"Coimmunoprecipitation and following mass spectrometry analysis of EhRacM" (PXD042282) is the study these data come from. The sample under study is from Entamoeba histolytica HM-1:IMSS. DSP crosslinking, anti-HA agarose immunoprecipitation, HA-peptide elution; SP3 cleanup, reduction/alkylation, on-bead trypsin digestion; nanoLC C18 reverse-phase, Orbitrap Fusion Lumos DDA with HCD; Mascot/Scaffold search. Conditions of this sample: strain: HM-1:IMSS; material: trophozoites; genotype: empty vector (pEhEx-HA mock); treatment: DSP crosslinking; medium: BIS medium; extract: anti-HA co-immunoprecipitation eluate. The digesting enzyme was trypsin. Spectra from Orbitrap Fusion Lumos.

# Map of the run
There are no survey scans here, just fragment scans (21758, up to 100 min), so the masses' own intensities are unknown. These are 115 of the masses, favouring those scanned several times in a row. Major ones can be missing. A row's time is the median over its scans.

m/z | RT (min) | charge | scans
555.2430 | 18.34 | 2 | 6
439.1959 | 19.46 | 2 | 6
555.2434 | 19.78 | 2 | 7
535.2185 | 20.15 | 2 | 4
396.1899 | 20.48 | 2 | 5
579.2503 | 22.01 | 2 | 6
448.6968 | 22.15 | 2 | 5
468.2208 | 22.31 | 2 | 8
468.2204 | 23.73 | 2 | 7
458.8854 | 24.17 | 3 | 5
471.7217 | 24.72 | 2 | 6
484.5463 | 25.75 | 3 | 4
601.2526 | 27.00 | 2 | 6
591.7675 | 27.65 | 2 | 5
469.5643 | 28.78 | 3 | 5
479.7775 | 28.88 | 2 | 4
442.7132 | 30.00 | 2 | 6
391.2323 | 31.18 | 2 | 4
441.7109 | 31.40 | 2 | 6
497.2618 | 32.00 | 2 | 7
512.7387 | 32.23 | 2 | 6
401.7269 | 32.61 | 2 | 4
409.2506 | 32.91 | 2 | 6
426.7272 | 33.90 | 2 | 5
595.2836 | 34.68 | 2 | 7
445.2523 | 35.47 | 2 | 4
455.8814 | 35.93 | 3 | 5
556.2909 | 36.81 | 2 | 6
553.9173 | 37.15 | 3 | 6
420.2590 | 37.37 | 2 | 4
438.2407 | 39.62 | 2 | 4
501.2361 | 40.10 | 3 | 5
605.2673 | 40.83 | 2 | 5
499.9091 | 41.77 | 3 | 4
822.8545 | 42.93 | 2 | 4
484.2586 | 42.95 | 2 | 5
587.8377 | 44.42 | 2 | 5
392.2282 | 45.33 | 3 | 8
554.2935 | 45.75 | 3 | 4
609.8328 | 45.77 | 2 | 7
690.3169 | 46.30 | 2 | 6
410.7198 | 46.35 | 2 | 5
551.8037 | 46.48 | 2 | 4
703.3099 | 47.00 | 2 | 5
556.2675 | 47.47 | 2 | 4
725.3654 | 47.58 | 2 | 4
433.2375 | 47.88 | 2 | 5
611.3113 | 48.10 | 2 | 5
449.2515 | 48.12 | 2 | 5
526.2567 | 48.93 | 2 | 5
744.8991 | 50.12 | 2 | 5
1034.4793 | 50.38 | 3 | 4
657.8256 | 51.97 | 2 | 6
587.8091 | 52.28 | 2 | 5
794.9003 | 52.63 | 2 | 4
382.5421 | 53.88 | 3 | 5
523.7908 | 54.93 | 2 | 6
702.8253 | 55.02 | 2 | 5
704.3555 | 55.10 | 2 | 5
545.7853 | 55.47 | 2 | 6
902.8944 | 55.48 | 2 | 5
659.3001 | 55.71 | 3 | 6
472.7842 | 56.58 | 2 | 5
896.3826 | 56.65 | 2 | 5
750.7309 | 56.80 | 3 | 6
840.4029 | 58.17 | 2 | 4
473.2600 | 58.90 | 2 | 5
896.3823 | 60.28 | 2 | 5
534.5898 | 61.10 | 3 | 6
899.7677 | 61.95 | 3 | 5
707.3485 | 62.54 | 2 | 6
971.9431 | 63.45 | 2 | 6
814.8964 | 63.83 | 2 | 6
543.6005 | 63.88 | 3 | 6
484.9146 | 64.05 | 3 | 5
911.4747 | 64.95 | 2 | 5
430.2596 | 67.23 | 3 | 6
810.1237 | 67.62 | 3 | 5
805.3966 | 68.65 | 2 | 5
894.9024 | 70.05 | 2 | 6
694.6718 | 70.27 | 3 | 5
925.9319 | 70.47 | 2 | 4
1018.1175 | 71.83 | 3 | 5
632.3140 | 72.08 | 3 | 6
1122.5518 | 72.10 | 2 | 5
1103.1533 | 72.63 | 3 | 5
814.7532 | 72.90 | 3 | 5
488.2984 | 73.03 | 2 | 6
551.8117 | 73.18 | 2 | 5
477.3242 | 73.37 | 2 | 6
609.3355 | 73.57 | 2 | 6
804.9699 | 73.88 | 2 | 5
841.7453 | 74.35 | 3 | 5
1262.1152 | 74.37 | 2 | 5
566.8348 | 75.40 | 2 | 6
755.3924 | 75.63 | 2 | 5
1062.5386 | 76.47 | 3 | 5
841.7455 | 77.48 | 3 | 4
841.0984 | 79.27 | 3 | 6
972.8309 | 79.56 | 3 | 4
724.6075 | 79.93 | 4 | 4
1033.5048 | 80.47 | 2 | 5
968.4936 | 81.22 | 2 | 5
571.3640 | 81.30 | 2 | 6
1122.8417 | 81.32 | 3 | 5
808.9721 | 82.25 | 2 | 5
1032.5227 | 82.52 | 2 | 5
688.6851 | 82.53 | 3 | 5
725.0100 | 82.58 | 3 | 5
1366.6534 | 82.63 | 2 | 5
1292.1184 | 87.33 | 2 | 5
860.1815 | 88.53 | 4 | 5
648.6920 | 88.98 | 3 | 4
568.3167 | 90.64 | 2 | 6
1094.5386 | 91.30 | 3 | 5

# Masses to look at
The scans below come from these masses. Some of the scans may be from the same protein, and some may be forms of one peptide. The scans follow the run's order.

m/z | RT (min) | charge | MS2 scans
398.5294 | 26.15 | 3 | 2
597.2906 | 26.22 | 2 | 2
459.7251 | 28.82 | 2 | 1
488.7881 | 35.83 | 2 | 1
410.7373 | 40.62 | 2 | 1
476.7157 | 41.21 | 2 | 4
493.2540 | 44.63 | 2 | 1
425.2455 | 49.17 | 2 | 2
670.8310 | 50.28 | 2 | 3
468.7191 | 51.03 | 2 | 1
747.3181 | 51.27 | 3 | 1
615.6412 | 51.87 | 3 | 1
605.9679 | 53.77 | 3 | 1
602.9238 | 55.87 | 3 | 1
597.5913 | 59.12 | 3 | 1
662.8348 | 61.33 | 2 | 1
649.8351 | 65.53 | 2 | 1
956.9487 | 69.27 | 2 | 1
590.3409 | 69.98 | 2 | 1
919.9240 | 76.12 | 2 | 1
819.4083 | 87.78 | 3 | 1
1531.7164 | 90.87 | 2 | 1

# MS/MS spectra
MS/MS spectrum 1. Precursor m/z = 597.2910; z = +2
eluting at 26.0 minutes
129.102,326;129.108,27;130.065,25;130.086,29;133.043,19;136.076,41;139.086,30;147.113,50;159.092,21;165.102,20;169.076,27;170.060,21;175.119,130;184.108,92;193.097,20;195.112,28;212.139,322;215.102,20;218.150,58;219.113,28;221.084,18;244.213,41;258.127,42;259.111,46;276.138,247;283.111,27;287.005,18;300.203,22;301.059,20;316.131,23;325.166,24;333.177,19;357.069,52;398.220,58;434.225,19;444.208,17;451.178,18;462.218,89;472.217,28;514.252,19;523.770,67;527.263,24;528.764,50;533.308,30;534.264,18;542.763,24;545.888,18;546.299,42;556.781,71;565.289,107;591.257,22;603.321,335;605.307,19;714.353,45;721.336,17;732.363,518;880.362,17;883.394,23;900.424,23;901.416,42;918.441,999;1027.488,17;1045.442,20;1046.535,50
Interpreted peaks: 175.12 y1 | 546.30 y5 | 603.32 y6 | 732.36 y7 | 918.44 y8 | 1046.54 y9 | 523.77 y9 2+ | 276.14 b2 | 462.22 b3 | 591.26 b4 | 714.35 y7-H2O | 900.42 y8-H2O | 901.42 y8-NH3 | 212.14 b2-CH4SO | 258.13 b2-H2O | 259.11 b2-NH3 | 398.22 b3-CH4SO | 444.21 b3-H2O | 527.26 b4-CH4SO | 316.13 b5-NH3 2+ | 434.23 a3 | 565.29 prec-CH4SO 2+ | 159.09 imm W
Sequence: M[Oxidation]KWEGGNTVR
Chance of being right: 99%
Other contenders: nothing close
From: Alpha-1,4 glucan phosphorylase (EHI_096830, C4LWJ2)

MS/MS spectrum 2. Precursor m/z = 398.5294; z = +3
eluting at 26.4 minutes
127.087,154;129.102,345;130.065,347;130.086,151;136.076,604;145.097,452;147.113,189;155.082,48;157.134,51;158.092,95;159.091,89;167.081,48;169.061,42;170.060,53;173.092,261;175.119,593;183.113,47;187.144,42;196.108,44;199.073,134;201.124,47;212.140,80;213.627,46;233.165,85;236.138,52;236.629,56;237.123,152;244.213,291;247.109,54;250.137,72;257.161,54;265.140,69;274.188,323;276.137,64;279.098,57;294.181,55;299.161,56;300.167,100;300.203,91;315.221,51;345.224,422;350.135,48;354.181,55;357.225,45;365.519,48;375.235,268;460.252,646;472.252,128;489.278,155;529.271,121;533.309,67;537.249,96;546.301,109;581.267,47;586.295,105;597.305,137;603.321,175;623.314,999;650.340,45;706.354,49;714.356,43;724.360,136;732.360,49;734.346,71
The same neutral mass as scan 1, in a different charge state and at about the same time. Recurring here: scan 1's b2, y1, y5, y6 and y7.
Interpreted peaks: 175.12 y1 | 274.19 y2 | 375.24 y3 | 489.28 y4 | 546.30 y5 | 603.32 y6 | 732.36 y7 | 276.14 b2 | 158.09 y1-NH3 | 257.16 y2-NH3 | 357.23 y3-H2O | 472.25 y4-NH3 | 236.14 y4-H2O 2+ | 236.63 y4-NH3 2+ | 529.27 y5-NH3 | 265.14 y5-NH3 2+ | 586.30 y6-NH3 | 714.36 y7-H2O | 212.14 b2-CH4SO | 159.09 imm W
Sequence: M[Oxidation]KWEGGNTVR
Chance of being right: 99%
Other contenders: nothing close
From: Alpha-1,4 glucan phosphorylase (EHI_096830, C4LWJ2)
Probable co-eluting peptide: ATYDAVR (2+), giving 173.09 b2 | 345.22 y3 | 460.25 y4 | 623.31 y5 | 724.36 y6

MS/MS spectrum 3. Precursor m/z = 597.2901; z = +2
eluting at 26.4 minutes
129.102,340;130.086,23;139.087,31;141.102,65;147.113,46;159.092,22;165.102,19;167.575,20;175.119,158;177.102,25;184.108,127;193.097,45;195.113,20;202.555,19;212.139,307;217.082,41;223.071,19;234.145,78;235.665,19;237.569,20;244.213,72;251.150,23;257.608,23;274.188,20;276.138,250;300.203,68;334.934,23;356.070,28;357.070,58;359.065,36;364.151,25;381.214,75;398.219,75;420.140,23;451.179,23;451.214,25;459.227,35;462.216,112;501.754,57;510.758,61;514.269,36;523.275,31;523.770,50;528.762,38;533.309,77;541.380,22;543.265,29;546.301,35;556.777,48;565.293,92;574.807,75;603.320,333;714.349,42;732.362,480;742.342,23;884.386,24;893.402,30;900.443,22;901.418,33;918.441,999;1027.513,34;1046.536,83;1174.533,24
Same neutral mass as scan 2, in a different charge state and at about the same time. Recurring here: scan 2's b2, y1, y2, y5, y6 and y7.
Interpreted peaks: 175.12 y1 | 274.19 y2 | 546.30 y5 | 603.32 y6 | 732.36 y7 | 918.44 y8 | 1046.54 y9 | 523.77 y9 2+ | 276.14 b2 | 462.22 b3 | 714.35 y7-H2O | 901.42 y8-NH3 | 451.21 y8-NH3 2+ | 212.14 b2-CH4SO | 398.22 b3-CH4SO | 565.29 prec-CH4SO 2+ | 159.09 imm W
Sequence: M[Oxidation]KWEGGNTVR
Chance of being right: 99%
Other contenders: nothing close
From: Alpha-1,4 glucan phosphorylase (EHI_096830, C4LWJ2)

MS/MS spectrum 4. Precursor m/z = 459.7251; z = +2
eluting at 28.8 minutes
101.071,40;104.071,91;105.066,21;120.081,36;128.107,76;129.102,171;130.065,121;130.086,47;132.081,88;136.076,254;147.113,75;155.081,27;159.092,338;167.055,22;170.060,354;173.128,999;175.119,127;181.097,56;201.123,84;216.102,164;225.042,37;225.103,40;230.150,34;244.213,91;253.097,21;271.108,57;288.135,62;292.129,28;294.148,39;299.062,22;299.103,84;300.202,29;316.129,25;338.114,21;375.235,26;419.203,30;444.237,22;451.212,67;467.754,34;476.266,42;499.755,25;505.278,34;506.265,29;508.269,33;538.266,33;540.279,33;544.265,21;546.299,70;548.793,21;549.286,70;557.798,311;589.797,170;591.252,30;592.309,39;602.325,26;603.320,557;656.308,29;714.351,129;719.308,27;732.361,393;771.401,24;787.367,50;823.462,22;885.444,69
Against scan 3, this peptide measures about 275.13 Da lighter. Shared peaks include that scan's y1, y5, y6 and y7.
Interpreted peaks: 175.12 y1 | 375.24 y3 | 546.30 y5 | 603.32 y6 | 732.36 y7 | 316.13 b2 | 714.35 y7-H2O | 288.14 a2 | 451.21 prec-NH3 2+ | 159.09 imm W
Sequence: WEGGNTVR
Chance of being right: 99%
Other contenders: nothing close
From: Alpha-1,4 glucan phosphorylase (EHI_096830, C4LWJ2)

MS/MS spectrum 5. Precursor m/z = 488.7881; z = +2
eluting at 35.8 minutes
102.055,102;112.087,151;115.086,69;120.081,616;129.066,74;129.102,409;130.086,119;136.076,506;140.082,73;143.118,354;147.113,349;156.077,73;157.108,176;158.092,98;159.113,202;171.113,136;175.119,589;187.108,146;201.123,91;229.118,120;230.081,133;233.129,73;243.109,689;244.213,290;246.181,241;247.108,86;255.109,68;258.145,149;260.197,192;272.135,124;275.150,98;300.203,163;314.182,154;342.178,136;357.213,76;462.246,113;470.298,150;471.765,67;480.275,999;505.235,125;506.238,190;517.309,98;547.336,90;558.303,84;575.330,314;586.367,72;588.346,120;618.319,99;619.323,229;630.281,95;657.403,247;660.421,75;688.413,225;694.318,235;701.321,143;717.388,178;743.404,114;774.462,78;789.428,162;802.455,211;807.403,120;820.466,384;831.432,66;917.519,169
Interpreted peaks: 175.12 y1 | 586.37 y5 | 657.40 y6 | 820.47 y7 | 462.25 b4 | 575.33 b5 | 688.41 b6 | 802.46 b7 | 157.11 y1-H2O | 158.09 y1-NH3 | 272.14 y2-NH3 | 558.30 b5-NH3 | 547.34 a5 | 660.42 a6 | 774.46 a7 | 480.28 prec-NH3 2+ | 112.09 imm R-NH3 | 136.08 imm Y
Sequence: RYAAILNR
Chance of being right: 99%
Other contenders: nothing close
From: 40S ribosomal protein S6 (EHI_199990, B1N442)
Probable co-eluting peptide: SVAVIGASDR (2+), giving 187.11 b2 | 258.15 b3 | 357.21 b4 | 470.30 b5 | 505.24 y5 | 618.32 y6 | 717.39 y7

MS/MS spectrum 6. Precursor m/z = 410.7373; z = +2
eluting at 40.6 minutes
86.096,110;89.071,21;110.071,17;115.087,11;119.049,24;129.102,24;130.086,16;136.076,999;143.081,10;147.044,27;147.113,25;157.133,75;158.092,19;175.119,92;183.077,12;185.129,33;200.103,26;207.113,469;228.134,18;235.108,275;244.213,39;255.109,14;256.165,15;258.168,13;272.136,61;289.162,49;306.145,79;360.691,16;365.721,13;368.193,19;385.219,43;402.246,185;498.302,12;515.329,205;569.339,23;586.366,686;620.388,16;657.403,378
Compared with scan 5, the neutral mass is about 156.10 Da lighter. The peaks in common include scan 5's y1, y5 and y6. Shifted by that mass: scan 5's b4 to 306.15 (b3 here).
Interpreted peaks: 175.12 y1 | 289.16 y2 | 402.25 y3 | 515.33 y4 | 258.17 y4 2+ | 586.37 y5 | 657.40 y6 | 235.11 b2 | 306.15 b3 | 158.09 y1-NH3 | 272.14 y2-NH3 | 385.22 y3-NH3 | 498.30 y4-NH3 | 569.34 y5-NH3 | 207.11 a2 | 115.09 int AA-CO | 143.08 int AA | 157.13 int AI-CO | 185.13 int AI | 228.13 int LN | 256.17 int AAI | 86.10 imm L/I | 136.08 imm Y
Sequence: YAAILNR
Chance of being right: 99%
Other contenders: nothing close
From: 40S ribosomal protein S6 (EHI_199990, B1N442)

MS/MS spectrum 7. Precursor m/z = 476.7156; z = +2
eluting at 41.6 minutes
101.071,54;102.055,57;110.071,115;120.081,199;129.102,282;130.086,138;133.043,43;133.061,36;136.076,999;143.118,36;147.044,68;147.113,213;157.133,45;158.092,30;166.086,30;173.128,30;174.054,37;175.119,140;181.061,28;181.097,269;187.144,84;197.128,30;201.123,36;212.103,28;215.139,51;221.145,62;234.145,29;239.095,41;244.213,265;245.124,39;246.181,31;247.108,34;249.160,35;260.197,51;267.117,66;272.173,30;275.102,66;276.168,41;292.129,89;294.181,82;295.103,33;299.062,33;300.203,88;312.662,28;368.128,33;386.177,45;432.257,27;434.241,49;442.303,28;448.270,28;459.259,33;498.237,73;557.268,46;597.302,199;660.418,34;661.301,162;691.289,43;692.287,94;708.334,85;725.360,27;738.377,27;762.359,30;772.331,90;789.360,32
Interpreted peaks: 147.11 y1 | 294.18 y2 | 498.24 y4 | 661.30 y5 | 789.36 y6 | 292.13 b2 | 129.10 y1-H2O | 130.09 y1-NH3 | 276.17 y2-H2O | 434.24 y4-CH4SO | 597.30 y5-CH4SO | 725.36 y6-CH4SO | 772.33 y6-NH3 | 275.10 b2-NH3 | 368.13 int YGM[Oxidation] | 101.07 imm Q | 120.08 imm F | 136.08 imm Y
Sequence: YQYGM[Oxidation]FK
Chance of being right: 99%
Other contenders: nothing close
From: Alpha-1,4 glucan phosphorylase (EHI_096830, C4LWJ2)

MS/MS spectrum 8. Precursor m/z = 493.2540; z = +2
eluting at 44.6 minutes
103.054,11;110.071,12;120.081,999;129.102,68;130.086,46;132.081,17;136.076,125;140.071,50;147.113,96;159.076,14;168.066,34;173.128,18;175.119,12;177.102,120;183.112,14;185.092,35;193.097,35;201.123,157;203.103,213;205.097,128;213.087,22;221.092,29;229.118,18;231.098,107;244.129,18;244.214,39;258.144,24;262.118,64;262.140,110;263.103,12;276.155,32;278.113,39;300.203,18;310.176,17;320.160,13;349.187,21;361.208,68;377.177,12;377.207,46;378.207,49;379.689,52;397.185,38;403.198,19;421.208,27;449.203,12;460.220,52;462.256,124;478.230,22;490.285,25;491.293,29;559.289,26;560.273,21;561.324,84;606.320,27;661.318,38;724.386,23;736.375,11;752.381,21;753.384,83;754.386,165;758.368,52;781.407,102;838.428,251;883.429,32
Interpreted peaks: 147.11 y1 | 262.14 y2 | 361.21 y3 | 462.26 y4 | 561.32 y5 | 724.39 y6 | 781.41 y7 | 838.43 y8 | 205.10 b2 | 262.12 b3 | 129.10 y1-H2O | 130.09 y1-NH3 | 244.13 y2-H2O | 177.10 a2 | 173.13 int VT-CO | 183.11 int VT-H2O | 193.10 int GY-CO | 201.12 int VT | 221.09 int GY | 278.11 int GGY | 320.16 int GYV | 421.21 int GYVT | 120.08 imm F | 136.08 imm Y
Sequence: FGGYVTVDK
Chance of being right: 99%
Other contenders: nothing close
From: Alpha-1,4 glucan phosphorylase (EHI_096830, C4LWJ2)

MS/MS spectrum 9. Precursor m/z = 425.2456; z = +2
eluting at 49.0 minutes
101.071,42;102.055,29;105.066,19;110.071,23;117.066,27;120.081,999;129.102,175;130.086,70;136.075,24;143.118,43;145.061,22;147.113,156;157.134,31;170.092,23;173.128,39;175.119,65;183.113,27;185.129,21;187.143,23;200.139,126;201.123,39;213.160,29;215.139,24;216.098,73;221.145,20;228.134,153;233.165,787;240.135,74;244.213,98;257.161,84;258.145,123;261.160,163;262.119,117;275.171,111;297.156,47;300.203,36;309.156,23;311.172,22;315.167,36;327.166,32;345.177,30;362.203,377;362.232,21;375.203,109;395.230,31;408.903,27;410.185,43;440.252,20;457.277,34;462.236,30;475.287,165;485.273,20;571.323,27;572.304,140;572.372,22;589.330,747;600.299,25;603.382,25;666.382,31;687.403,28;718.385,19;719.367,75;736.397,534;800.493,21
Interpreted peaks: 147.11 y1 | 275.17 y2 | 362.20 y3 | 475.29 y4 | 589.33 y5 | 736.40 y6 | 261.16 b2 | 375.20 b3 | 129.10 y1-H2O | 130.09 y1-NH3 | 257.16 y2-H2O | 258.15 y2-NH3 | 345.18 y3-NH3 | 457.28 y4-H2O | 571.32 y5-H2O | 572.30 y5-NH3 | 718.39 y6-H2O | 719.37 y6-NH3 | 233.17 a2 | 173.13 int LS-CO | 183.11 int LS-H2O | 200.14 int NL-CO | 201.12 int LS | 216.10 int SQ | 228.13 int NL | 262.12 int FN | 297.16 int NLS-H2O | 315.17 int NLS | 462.24 int FNLS | 101.07 imm Q | 120.08 imm F
Sequence: LFNLSQK
Chance of being right: 99%
Other contenders: nothing close
From: 40S ribosomal protein S6 (EHI_199990, B1N442)

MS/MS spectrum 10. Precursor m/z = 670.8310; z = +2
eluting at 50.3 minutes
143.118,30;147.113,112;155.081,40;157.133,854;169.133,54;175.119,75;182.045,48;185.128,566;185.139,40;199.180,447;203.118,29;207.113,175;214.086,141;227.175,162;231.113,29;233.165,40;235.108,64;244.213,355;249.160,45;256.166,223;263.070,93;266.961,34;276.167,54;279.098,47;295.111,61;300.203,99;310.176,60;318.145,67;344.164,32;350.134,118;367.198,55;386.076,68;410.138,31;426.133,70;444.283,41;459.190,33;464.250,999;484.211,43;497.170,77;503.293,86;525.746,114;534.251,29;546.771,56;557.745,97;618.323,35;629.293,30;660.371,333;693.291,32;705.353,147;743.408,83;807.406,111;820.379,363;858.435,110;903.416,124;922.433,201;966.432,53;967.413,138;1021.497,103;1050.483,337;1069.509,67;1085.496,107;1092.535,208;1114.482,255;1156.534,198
Interpreted peaks: 147.11 y1 | 310.18 y2 | 367.20 y3 | 464.25 y4 | 660.37 y6 | 807.41 y7 | 922.43 y8 | 1085.50 y9 | 1156.53 y10 | 185.13 b2 | 256.17 b3 | 534.25 b5 | 743.41 y7-CH4SO | 858.44 y8-CH4SO | 1021.50 y9-CH4SO | 1092.54 y10-CH4SO | 157.13 a2 | 155.08 int PG | 207.11 int AY-CO | 235.11 int AY | 263.07 int DM[Oxidation] | 279.10 int YD | 318.15 int PGY | 344.16 int M[Oxidation]PV | 350.13 int AYD | 426.13 int YDM[Oxidation] | 459.19 int DM[Oxidation]PV | 497.17 int AYDM[Oxidation]
Sequence: AIAYDM[Oxidation]PVPGYK
Chance of being right: 99%
Other contenders: nothing close
From: Alpha-1,4 glucan phosphorylase (EHI_096830, C4LWJ2)
Probable co-eluting peptide: IIFM[Oxidation]DSDQVTR (2+), giving 175.12 y1 | 227.18 b2 | 276.17 y2 | 503.29 y4 | 618.32 y5 | 705.35 y6 | 820.38 y7 | 967.41 y8 | 1114.48 y9

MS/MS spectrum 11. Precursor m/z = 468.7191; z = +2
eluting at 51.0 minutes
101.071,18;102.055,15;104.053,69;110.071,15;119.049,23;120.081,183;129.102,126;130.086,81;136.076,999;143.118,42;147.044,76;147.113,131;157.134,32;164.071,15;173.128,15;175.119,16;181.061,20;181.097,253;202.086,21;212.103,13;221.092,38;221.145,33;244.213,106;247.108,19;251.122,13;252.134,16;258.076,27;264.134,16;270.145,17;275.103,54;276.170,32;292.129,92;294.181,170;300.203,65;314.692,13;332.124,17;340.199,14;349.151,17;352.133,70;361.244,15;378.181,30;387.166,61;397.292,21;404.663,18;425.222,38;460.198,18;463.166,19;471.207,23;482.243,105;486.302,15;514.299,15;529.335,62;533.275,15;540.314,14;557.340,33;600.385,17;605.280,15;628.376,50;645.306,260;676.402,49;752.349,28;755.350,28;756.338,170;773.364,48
Against scan 7, the neutral mass is about 15.99 Da lighter. Recurring here: that scan's b2, y1 and y2. Shifted by that mass: scan 7's y4 to 482.24, y5 to 645.31, y6 to 773.36.
Interpreted peaks: 147.11 y1 | 294.18 y2 | 425.22 y3 | 482.24 y4 | 645.31 y5 | 773.36 y6 | 292.13 b2 | 129.10 y1-H2O | 130.09 y1-NH3 | 276.17 y2-H2O | 756.34 y6-NH3 | 275.10 b2-NH3 | 264.13 a2 | 221.09 int YG | 349.15 int QYG | 352.13 int YGM | 101.07 imm Q | 104.05 imm M | 120.08 imm F | 136.08 imm Y
Sequence: YQYGMFK
Chance of being right: 99%
Other contenders: nothing close
From: Alpha-1,4 glucan phosphorylase (EHI_096830, C4LWJ2)

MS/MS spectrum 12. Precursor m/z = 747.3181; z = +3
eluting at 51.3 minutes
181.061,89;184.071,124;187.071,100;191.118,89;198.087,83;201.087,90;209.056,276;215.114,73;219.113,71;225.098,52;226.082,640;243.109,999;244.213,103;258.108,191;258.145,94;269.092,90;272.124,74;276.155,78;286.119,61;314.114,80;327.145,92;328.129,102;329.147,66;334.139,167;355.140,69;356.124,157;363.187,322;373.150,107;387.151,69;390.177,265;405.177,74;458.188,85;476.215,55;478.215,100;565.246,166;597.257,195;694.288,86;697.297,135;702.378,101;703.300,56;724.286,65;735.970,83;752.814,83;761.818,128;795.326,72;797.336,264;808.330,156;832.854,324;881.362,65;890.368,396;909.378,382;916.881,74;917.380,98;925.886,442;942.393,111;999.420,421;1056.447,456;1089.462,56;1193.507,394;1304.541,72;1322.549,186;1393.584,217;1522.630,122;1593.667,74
Interpreted peaks: 276.16 y2 | 363.19 y3 | 478.22 y4 | 565.25 y5 | 694.29 y6 | 808.33 y7 | 909.38 y8 | 1056.45 y9 | 1193.51 y10 | 597.26 y10 2+ | 1322.55 y11 | 1393.58 y12 | 697.30 y12 2+ | 1522.63 y13 | 761.82 y13 2+ | 1593.67 y14 | 797.34 y14 2+ | 832.85 y15 2+ | 890.37 y16 2+ | 925.89 y17 2+ | 999.42 y18 2+ | 243.11 b2 | 390.18 b3 | 258.15 y2-H2O | 1304.54 y11-H2O | 752.81 y13-H2O 2+ | 881.36 y16-H2O 2+ | 916.88 y17-H2O 2+ | 917.38 y17-NH3 2+ | 225.10 b2-H2O | 226.08 b2-NH3 | 373.15 b3-NH3 | 215.11 a2 | 187.07 int AD | 191.12 int FA-CO | 201.09 int AE | 219.11 int FA | 258.11 int ADA | 272.12 int AAE | 329.15 int ADAA | 334.14 int FAD | 387.15 int DAAE | 405.18 int FADA
Sequence: NQFADAAEAEHFTNESDSEK
Chance of being right: 99%
Other contenders: nothing close
From: Alpha-1,4 glucan phosphorylase (EHI_096830, C4LWJ2)

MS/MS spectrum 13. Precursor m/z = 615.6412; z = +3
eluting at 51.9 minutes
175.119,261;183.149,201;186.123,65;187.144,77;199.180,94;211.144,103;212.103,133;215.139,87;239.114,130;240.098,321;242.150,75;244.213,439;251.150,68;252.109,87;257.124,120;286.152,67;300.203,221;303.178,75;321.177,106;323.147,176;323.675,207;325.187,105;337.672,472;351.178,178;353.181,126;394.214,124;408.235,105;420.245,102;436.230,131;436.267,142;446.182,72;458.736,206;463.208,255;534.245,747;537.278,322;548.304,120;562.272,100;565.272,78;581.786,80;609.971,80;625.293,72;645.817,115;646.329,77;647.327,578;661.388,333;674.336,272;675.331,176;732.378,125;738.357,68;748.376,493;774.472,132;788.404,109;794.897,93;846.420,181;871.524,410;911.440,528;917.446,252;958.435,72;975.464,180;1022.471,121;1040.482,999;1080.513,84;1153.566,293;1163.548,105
Interpreted peaks: 175.12 y1 | 303.18 y2 | 463.21 y3 | 534.25 y4 | 647.33 y5 | 748.38 y6 | 911.44 y7 | 1040.48 y8 | 1153.57 y9 | 645.82 y10 2+ | 738.36 y12 2+ | 794.90 y13 2+ | 257.12 b2 | 286.15 y2-NH3 | 446.18 y3-NH3 | 1022.47 y8-H2O | 239.11 b2-H2O | 240.10 b2-NH3 | 353.18 b3-NH3 | 537.28 b5-H2O | 674.34 b6-H2O | 337.67 b6-H2O 2+ | 788.40 b7-NH3 | 394.21 b7-H2O 2+ | 917.45 b8-NH3 | 458.74 b8-H2O 2+ | 1080.51 b9-NH3 | 609.97 prec-NH3 3+ | 187.14 int TL-CO | 215.14 int TL | 242.15 int QI | 251.15 int HI | 252.11 int NH | 323.15 int ANH | 436.23 int IANH
Sequence: QQIANHIEYTLAC[Carbamidomethyl]QR
Chance of being right: 99%
Other contenders: nothing close
From: Alpha-1,4 glucan phosphorylase (EHI_096830, C4LWJ2)

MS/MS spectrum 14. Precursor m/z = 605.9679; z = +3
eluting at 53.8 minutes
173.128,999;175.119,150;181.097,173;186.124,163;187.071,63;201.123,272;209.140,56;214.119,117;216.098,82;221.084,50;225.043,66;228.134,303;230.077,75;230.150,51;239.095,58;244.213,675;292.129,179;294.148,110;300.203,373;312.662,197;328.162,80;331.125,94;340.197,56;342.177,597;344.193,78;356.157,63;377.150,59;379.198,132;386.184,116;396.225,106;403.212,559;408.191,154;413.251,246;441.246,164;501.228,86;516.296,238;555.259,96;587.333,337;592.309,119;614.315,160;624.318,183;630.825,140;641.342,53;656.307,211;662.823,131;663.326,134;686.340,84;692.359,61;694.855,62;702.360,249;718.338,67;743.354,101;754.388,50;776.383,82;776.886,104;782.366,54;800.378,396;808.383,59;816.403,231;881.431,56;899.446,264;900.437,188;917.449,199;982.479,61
Interpreted peaks: 175.12 y1 | 403.21 y3 | 516.30 y4 | 587.33 y5 | 702.36 y6 | 816.40 y7 | 917.45 y8 | 186.12 b2 | 501.23 b5 | 614.32 b6 | 743.35 b7 | 800.38 b8 | 899.45 b9 | 386.18 y3-NH3 | 782.37 b8-H2O | 881.43 b9-H2O | 982.48 b10-H2O | 331.13 int TND
Sequence: KGEGEIEGVTNDALPMR
Chance of being right: 99%
Other contenders: nothing close
From: 40S ribosomal protein S6 (EHI_199990, B1N442)

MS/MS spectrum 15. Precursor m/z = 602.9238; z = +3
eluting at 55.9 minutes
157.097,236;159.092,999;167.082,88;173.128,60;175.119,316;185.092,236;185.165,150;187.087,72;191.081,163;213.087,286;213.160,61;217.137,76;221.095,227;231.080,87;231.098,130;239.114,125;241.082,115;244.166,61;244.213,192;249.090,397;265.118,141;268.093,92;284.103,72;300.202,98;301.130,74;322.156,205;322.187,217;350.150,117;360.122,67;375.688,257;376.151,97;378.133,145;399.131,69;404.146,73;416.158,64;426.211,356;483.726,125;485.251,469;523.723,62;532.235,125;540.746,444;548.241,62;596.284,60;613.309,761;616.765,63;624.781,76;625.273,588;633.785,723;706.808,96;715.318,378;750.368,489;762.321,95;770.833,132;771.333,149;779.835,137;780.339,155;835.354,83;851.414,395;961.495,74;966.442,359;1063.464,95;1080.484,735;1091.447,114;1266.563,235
Interpreted peaks: 175.12 y1 | 322.19 y2 | 485.25 y3 | 613.31 y4 | 750.37 y5 | 375.69 y5 2+ | 851.41 y6 | 426.21 y6 2+ | 966.44 y7 | 483.73 y7 2+ | 1080.48 y8 | 540.75 y8 2+ | 1266.56 y9 | 633.79 y9 2+ | 715.32 y10 2+ | 779.84 y11 2+ | 249.09 b2 | 378.13 b3 | 596.28 y4-NH3 | 1063.46 y8-NH3 | 532.24 y8-NH3 2+ | 624.78 y9-H2O 2+ | 625.27 y9-NH3 2+ | 706.81 y10-NH3 2+ | 770.83 y11-H2O 2+ | 185.09 b2-CH4SO | 231.08 b2-H2O | 360.12 b3-H2O | 221.10 a2 | 213.09 int TE-H2O | 231.10 int TE | 239.11 int TH | 301.13 int WN | 322.16 int YW-CO | 350.15 int YW | 416.16 int WND | 159.09 imm W | 771.33 y11-H2O 2+ M+1 | 780.34 y11 2+ M+1
Sequence: M[Oxidation]TEYWNDTHQYFR
Chance of being right: 99%
Other contenders: nothing close
From: Alpha-1,4 glucan phosphorylase (EHI_096830, C4LWJ2)

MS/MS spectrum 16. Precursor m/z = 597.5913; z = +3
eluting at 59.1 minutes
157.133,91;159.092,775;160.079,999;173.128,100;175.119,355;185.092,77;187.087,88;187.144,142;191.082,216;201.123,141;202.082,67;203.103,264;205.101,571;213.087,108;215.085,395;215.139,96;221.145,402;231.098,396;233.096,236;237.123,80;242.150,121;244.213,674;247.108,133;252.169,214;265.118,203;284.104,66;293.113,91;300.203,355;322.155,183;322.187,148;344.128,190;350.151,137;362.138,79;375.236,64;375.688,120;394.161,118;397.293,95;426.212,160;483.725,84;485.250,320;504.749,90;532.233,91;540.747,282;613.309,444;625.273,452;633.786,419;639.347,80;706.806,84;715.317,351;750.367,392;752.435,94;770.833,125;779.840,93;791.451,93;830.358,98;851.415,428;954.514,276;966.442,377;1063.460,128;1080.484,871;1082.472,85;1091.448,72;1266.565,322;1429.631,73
Compared with scan 15, the neutral mass is about 16.00 Da lighter. Shared peaks include scan 15's y7, y7 2+, y8, y8 2+, y9, y9 2+, y10 2+ and y11 2+. Moved by the same mass: that scan's b2 to 233.10, b3 to 362.14.
Interpreted peaks: 175.12 y1 | 322.19 y2 | 485.25 y3 | 613.31 y4 | 750.37 y5 | 375.69 y5 2+ | 851.42 y6 | 426.21 y6 2+ | 966.44 y7 | 483.73 y7 2+ | 1080.48 y8 | 540.75 y8 2+ | 1266.57 y9 | 633.79 y9 2+ | 1429.63 y10 | 715.32 y10 2+ | 779.84 y11 2+ | 830.36 y12 2+ | 233.10 b2 | 362.14 b3 | 1063.46 y8-NH3 | 532.23 y8-NH3 2+ | 625.27 y9-NH3 2+ | 706.81 y10-NH3 2+ | 770.83 y11-H2O 2+ | 215.09 b2-H2O | 344.13 b3-H2O | 205.10 a2 | 203.10 int TE-CO | 213.09 int TE-H2O | 231.10 int TE | 265.12 int EY-CO | 293.11 int EY | 322.16 int YW-CO | 350.15 int YW | 394.16 int TEY | 159.09 imm W
Sequence: MTEYWNDTHQYFR
Chance of being right: 99%
Other contenders: nothing close
From: Alpha-1,4 glucan phosphorylase (EHI_096830, C4LWJ2)

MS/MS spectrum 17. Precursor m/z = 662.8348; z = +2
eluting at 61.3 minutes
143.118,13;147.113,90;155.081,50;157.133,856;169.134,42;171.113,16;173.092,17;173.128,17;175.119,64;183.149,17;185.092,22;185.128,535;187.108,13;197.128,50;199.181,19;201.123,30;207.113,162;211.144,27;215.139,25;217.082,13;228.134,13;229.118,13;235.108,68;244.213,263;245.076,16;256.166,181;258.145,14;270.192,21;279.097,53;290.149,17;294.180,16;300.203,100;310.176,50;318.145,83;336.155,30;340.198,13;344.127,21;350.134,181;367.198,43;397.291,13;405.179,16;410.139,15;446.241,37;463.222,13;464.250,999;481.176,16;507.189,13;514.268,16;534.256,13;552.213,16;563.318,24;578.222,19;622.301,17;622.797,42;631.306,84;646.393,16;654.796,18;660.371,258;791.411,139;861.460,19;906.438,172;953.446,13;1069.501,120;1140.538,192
Relative to scan 10, the neutral mass is about 15.99 Da lighter. The peaks in common include scan 10's b2, b3, b5, y1, y2, y3, y4 and y6. Moved by the same mass: that scan's y7 to 791.41, y8 to 906.44, y9 to 1069.50, y10 to 1140.54.
Interpreted peaks: 147.11 y1 | 310.18 y2 | 367.20 y3 | 464.25 y4 | 563.32 y5 | 660.37 y6 | 791.41 y7 | 906.44 y8 | 1069.50 y9 | 1140.54 y10 | 185.13 b2 | 256.17 b3 | 534.26 b5 | 446.24 y4-H2O | 157.13 a2 | 155.08 int PG | 169.13 int PV-CO | 197.13 int PV | 207.11 int AY-CO | 235.11 int AY | 279.10 int YD | 294.18 int PVP | 318.15 int PGY | 344.13 int DMP | 350.13 int AYD | 410.14 int YDM | 481.18 int AYDM | 507.19 int YDMP | 514.27 int PVPGY
Sequence: AIAYDMPVPGYK
Chance of being right: 99%
Other contenders: nothing close
From: Alpha-1,4 glucan phosphorylase (EHI_096830, C4LWJ2)

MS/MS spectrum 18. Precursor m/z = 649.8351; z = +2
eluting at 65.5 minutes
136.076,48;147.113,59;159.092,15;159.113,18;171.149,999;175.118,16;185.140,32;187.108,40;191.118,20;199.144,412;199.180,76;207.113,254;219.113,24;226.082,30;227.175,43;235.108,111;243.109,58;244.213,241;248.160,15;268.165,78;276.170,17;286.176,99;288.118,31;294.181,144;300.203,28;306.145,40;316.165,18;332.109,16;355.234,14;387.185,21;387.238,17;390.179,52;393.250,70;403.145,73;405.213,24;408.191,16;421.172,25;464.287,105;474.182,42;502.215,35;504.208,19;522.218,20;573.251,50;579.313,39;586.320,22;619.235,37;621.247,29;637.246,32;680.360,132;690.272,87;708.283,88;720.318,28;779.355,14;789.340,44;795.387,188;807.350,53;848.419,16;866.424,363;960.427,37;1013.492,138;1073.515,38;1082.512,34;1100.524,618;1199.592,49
Interpreted peaks: 147.11 y1 | 294.18 y2 | 393.25 y3 | 464.29 y4 | 579.31 y5 | 680.36 y6 | 795.39 y7 | 866.42 y8 | 1013.49 y9 | 1100.52 y10 | 1199.59 y11 | 199.14 b2 | 286.18 b3 | 276.17 y2-H2O | 848.42 y8-H2O | 1082.51 y10-H2O | 268.17 b3-H2O | 171.15 a2 | 159.11 int VS-CO | 187.11 int VS | 191.12 int FA-CO | 207.11 int SF-CO | 219.11 int FA | 235.11 int SF | 288.12 int ADT | 306.15 int SFA | 332.11 int DTD | 387.19 int TDAV | 403.15 int ADTD | 405.21 int VSFA | 421.17 int SFAD
Sequence: VVSFADTDAVFK
Chance of being right: 99%
Other contenders: nothing close
From: 40S ribosomal protein S6 (EHI_199990, B1N442)

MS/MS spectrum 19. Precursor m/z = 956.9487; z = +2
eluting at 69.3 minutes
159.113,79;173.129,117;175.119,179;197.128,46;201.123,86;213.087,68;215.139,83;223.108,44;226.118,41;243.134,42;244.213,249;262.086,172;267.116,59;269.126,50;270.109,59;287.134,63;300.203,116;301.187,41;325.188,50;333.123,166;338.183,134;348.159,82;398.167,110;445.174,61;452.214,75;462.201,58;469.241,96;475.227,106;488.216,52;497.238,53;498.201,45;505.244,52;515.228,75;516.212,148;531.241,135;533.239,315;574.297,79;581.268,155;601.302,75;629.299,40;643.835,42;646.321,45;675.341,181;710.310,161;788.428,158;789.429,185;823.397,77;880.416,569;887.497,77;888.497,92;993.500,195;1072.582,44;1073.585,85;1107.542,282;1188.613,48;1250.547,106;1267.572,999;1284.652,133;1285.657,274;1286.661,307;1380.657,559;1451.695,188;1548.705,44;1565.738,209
Interpreted peaks: 175.12 y1 | 338.18 y2 | 581.27 y4 | 710.31 y5 | 823.40 y6 | 880.42 y7 | 993.50 y8 | 1107.54 y9 | 1267.57 y10 | 1380.66 y11 | 1451.70 y12 | 1565.74 y13 | 201.12 b2 | 348.16 b3 | 462.20 b4 | 533.24 b5 | 646.32 b6 | 1250.55 y10-NH3 | 1548.71 y13-NH3 | 445.17 b4-NH3 | 469.24 b5-CH4SO | 515.23 b5-H2O | 516.21 b5-NH3 | 629.30 b6-NH3 | 173.13 a2 | 505.24 a5 | 215.14 int LE-CO | 243.13 int LE | 262.09 int M[Oxidation]N | 333.12 int M[Oxidation]NA
Sequence: SLM[Oxidation]NAIC[Carbamidomethyl]NLGLENEYR
Chance of being right: 99%
Other contenders: nothing close
From: Alpha-1,4 glucan phosphorylase (EHI_096830, C4LWJ2)

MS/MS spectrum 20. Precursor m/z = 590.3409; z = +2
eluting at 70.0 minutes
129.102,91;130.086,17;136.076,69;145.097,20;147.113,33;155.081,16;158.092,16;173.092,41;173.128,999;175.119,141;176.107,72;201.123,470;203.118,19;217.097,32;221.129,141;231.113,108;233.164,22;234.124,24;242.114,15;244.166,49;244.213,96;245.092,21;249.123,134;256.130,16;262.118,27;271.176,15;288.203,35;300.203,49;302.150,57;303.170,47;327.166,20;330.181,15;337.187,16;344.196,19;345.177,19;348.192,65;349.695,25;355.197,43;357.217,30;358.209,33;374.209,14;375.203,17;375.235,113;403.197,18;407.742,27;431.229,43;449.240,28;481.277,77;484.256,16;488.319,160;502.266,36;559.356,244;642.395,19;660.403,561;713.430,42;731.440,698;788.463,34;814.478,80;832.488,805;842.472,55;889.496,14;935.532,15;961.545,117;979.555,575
Interpreted peaks: 175.12 y1 | 288.20 y2 | 375.24 y3 | 488.32 y4 | 559.36 y5 | 660.40 y6 | 731.44 y7 | 832.49 y8 | 979.56 y9 | 201.12 b2 | 348.19 b3 | 449.24 b4 | 158.09 y1-NH3 | 271.18 y2-NH3 | 358.21 y3-NH3 | 642.40 y6-H2O | 713.43 y7-H2O | 814.48 y8-H2O | 407.74 y8-H2O 2+ | 961.55 y9-H2O | 481.28 y9-H2O 2+ | 330.18 b3-H2O | 431.23 b4-H2O | 502.27 b5-H2O | 173.13 a2 | 145.10 int TA-CO | 155.08 int TA-H2O | 173.09 int TA | 221.13 int FT-CO | 231.11 int FT-H2O | 249.12 int FT | 345.18 int TATA
Sequence: SLFTATAISLR
Chance of being right: 99%
Other contenders: nothing close
From: Alpha-1,4 glucan phosphorylase (EHI_096830, C4LWJ2)

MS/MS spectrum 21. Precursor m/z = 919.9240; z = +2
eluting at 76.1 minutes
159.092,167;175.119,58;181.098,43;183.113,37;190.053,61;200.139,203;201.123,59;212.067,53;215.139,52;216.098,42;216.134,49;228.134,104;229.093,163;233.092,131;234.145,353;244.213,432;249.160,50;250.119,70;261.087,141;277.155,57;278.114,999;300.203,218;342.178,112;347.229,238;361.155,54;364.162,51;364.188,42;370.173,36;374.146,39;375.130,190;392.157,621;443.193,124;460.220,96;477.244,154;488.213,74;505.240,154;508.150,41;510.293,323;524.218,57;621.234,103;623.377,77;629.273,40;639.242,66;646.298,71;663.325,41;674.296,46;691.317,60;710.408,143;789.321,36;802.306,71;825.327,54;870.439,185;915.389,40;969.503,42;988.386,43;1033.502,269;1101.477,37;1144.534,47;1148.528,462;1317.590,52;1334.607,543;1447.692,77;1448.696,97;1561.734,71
Interpreted peaks: 234.15 y2 | 347.23 y3 | 510.29 y4 | 623.38 y5 | 710.41 y6 | 870.44 y7 | 1033.50 y8 | 1148.53 y9 | 1334.61 y10 | 1447.69 y11 | 1561.73 y12 | 278.11 b2 | 392.16 b3 | 505.24 b4 | 691.32 b5 | 216.13 y2-H2O | 1317.59 y10-NH3 | 261.09 b2-NH3 | 374.15 b3-H2O | 375.13 b3-NH3 | 488.21 b4-NH3 | 674.30 b5-NH3 | 789.32 b6-NH3 | 250.12 a2 | 364.16 a3 | 477.24 a4 | 663.33 a5 | 183.11 int SL-H2O | 200.14 int NL-CO | 201.12 int SL | 228.13 int NL | 229.09 int NN | 249.16 int LY-CO | 277.16 int LY | 342.18 int NNL | 361.16 int C[Carbamidomethyl]SL | 364.19 int SLY | 524.22 int YC[Carbamidomethyl]SL | 159.09 imm W | 1448.70 y11 M+1
Sequence: YNNLWDYC[Carbamidomethyl]SLYLSK
Chance of being right: 99%
Other contenders: nothing close
From: Alpha-1,4 glucan phosphorylase (EHI_096830, C4LWJ2)

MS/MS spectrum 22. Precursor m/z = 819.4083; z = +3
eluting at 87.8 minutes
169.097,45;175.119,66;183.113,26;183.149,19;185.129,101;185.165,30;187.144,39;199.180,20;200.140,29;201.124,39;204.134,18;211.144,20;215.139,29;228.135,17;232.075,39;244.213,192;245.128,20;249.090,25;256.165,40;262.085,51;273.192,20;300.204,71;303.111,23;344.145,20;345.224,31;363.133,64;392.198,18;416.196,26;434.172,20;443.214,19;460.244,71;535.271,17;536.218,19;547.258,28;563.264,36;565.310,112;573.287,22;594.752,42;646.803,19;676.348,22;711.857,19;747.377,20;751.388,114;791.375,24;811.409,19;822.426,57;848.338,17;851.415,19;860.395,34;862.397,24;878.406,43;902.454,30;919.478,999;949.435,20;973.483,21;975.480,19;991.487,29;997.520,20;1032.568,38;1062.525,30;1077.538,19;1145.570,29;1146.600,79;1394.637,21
Interpreted peaks: 175.12 y1 | 345.22 y3 | 565.31 y5 | 751.39 y6 | 822.43 y7 | 919.48 y8 | 460.24 y8 2+ | 1032.57 y9 | 1146.60 y10 | 185.13 b2 | 256.17 b3 | 416.20 b4 | 563.26 b5 | 676.35 b6 | 791.38 b7 | 878.41 b8 | 991.49 b9 | 1062.53 b10 | 902.45 y8-NH3 | 860.40 b8-H2O | 973.48 b9-H2O | 1145.57 b11-H2O | 535.27 a5 | 169.10 int PA | 183.11 int SL-H2O | 183.15 int LP-CO | 200.14 int NL-CO | 201.12 int SL | 211.14 int LP | 228.14 int NL | 232.08 int AC[Carbamidomethyl] | 249.09 int TM[Oxidation] | 262.09 int M[Oxidation]N | 303.11 int AAC[Carbamidomethyl] | 363.13 int TM[Oxidation]N | 434.17 int ATM[Oxidation]N | 536.22 int C[Carbamidomethyl]FLD
Sequence: LAAC[Carbamidomethyl]FLDSLATM[Oxidation]NLPAWGYGIR
Chance of being right: 99%
Other contenders: nothing close
From: Alpha-1,4 glucan phosphorylase (EHI_096830, C4LWJ2)

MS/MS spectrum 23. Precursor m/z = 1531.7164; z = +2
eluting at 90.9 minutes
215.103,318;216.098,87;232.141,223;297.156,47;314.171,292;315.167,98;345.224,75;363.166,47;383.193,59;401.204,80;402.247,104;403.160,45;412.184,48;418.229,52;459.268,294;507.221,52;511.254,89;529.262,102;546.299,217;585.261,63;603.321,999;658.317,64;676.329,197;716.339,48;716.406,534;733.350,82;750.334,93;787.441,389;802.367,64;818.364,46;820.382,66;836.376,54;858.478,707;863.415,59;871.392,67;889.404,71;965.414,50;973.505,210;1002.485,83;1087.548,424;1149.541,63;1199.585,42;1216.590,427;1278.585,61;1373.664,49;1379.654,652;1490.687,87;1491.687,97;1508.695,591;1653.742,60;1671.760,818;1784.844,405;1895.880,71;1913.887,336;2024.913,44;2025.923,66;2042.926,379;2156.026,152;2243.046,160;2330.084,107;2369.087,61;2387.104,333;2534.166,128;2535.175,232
Interpreted peaks: 232.14 y2 | 345.22 y3 | 402.25 y4 | 459.27 y5 | 546.30 y6 | 603.32 y7 | 716.41 y8 | 787.44 y9 | 858.48 y10 | 973.51 y11 | 1087.55 y12 | 1216.59 y13 | 1379.65 y14 | 1508.70 y15 | 1671.76 y16 | 836.38 y16 2+ | 1784.84 y17 | 1913.89 y18 | 2042.93 y19 | 2156.03 y20 | 2243.05 y21 | 2330.08 y22 | 2387.10 y23 | 2534.17 y24 | 215.10 b2 | 314.17 b3 | 401.20 b4 | 529.26 b5 | 676.33 b6 | 733.35 b7 | 820.38 b8 | 1149.54 b11 | 1278.59 b12 | 1490.69 y15-H2O | 1653.74 y16-H2O | 1895.88 y18-H2O | 2024.91 y19-H2O | 2369.09 y23-H2O | 383.19 b4-H2O | 511.25 b5-H2O | 658.32 b6-H2O | 802.37 b8-H2O | 889.40 b9-H2O | 1002.49 b10-H2O | 1373.66 b13-H2O | 216.10 int SQ | 297.16 int VSQ-H2O | 315.17 int VSQ | 363.17 int SQF | 1491.69 y15-H2O M+1 | 2025.92 y19-H2O M+1 | 2535.18 y24 M+1
Sequence: DVVSQFGSSLEELYEYENDAALGSGGLGR
Chance of being right: 99%
Other contenders: nothing close
From: Alpha-1,4 glucan phosphorylase (EHI_096830, C4LWJ2)

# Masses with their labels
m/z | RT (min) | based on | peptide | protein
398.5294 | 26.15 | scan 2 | M[Oxidation]KWEGGNTVR | Alpha-1,4 glucan phosphorylase (C4LWJ2)
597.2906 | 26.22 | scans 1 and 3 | M[Oxidation]KWEGGNTVR | Alpha-1,4 glucan phosphorylase (C4LWJ2)
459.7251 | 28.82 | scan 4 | WEGGNTVR | Alpha-1,4 glucan phosphorylase (C4LWJ2)
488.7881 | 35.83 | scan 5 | RYAAILNR | 40S ribosomal protein S6 (B1N442)
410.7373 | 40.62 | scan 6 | YAAILNR | 40S ribosomal protein S6 (B1N442)
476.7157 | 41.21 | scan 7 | YQYGM[Oxidation]FK | Alpha-1,4 glucan phosphorylase (C4LWJ2)
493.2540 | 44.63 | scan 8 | FGGYVTVDK | Alpha-1,4 glucan phosphorylase (C4LWJ2)
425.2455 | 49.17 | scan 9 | LFNLSQK | 40S ribosomal protein S6 (B1N442)
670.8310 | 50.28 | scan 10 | AIAYDM[Oxidation]PVPGYK | Alpha-1,4 glucan phosphorylase (C4LWJ2)
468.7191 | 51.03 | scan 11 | YQYGMFK | Alpha-1,4 glucan phosphorylase (C4LWJ2)
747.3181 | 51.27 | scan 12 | NQFADAAEAEHFTNESDSEK | Alpha-1,4 glucan phosphorylase (C4LWJ2)
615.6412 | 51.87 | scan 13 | QQIANHIEYTLAC[Carbamidomethyl]QR | Alpha-1,4 glucan phosphorylase (C4LWJ2)
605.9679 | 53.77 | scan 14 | KGEGEIEGVTNDALPMR | 40S ribosomal protein S6 (B1N442)
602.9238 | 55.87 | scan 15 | M[Oxidation]TEYWNDTHQYFR | Alpha-1,4 glucan phosphorylase (C4LWJ2)
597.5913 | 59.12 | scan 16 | MTEYWNDTHQYFR | Alpha-1,4 glucan phosphorylase (C4LWJ2)
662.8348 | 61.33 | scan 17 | AIAYDMPVPGYK | Alpha-1,4 glucan phosphorylase (C4LWJ2)
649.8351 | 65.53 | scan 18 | VVSFADTDAVFK | 40S ribosomal protein S6 (B1N442)
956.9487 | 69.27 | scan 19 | SLM[Oxidation]NAIC[Carbamidomethyl]NLGLENEYR | Alpha-1,4 glucan phosphorylase (C4LWJ2)
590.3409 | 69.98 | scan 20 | SLFTATAISLR | Alpha-1,4 glucan phosphorylase (C4LWJ2)
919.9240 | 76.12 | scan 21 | YNNLWDYC[Carbamidomethyl]SLYLSK | Alpha-1,4 glucan phosphorylase (C4LWJ2)
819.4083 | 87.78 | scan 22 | LAAC[Carbamidomethyl]FLDSLATM[Oxidation]NLPAWGYGIR | Alpha-1,4 glucan phosphorylase (C4LWJ2)
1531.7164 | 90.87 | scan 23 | DVVSQFGSSLEELYEYENDAALGSGGLGR | Alpha-1,4 glucan phosphorylase (C4LWJ2)

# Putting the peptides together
- Scans 1, 2, 3, 4, 7, 8, 10, 11, 12, 13, 15, 16, 17, 19, 20, 21, 22 and 23: 13 peptides of Alpha-1,4 glucan phosphorylase (EHI_096830, C4LWJ2). These scans cover residues 24-57, 64-78, 85-95, 98-110, 129-202, 237-245 and 250-271 of its 884 residues.
- Scans 5, 6, 9, 14 and 18: 5 peptides of 40S ribosomal protein S6 (EHI_199990, B1N442). These scans cover residues 119-135, 147-153, 216-223 and 234-245 of its 269 residues.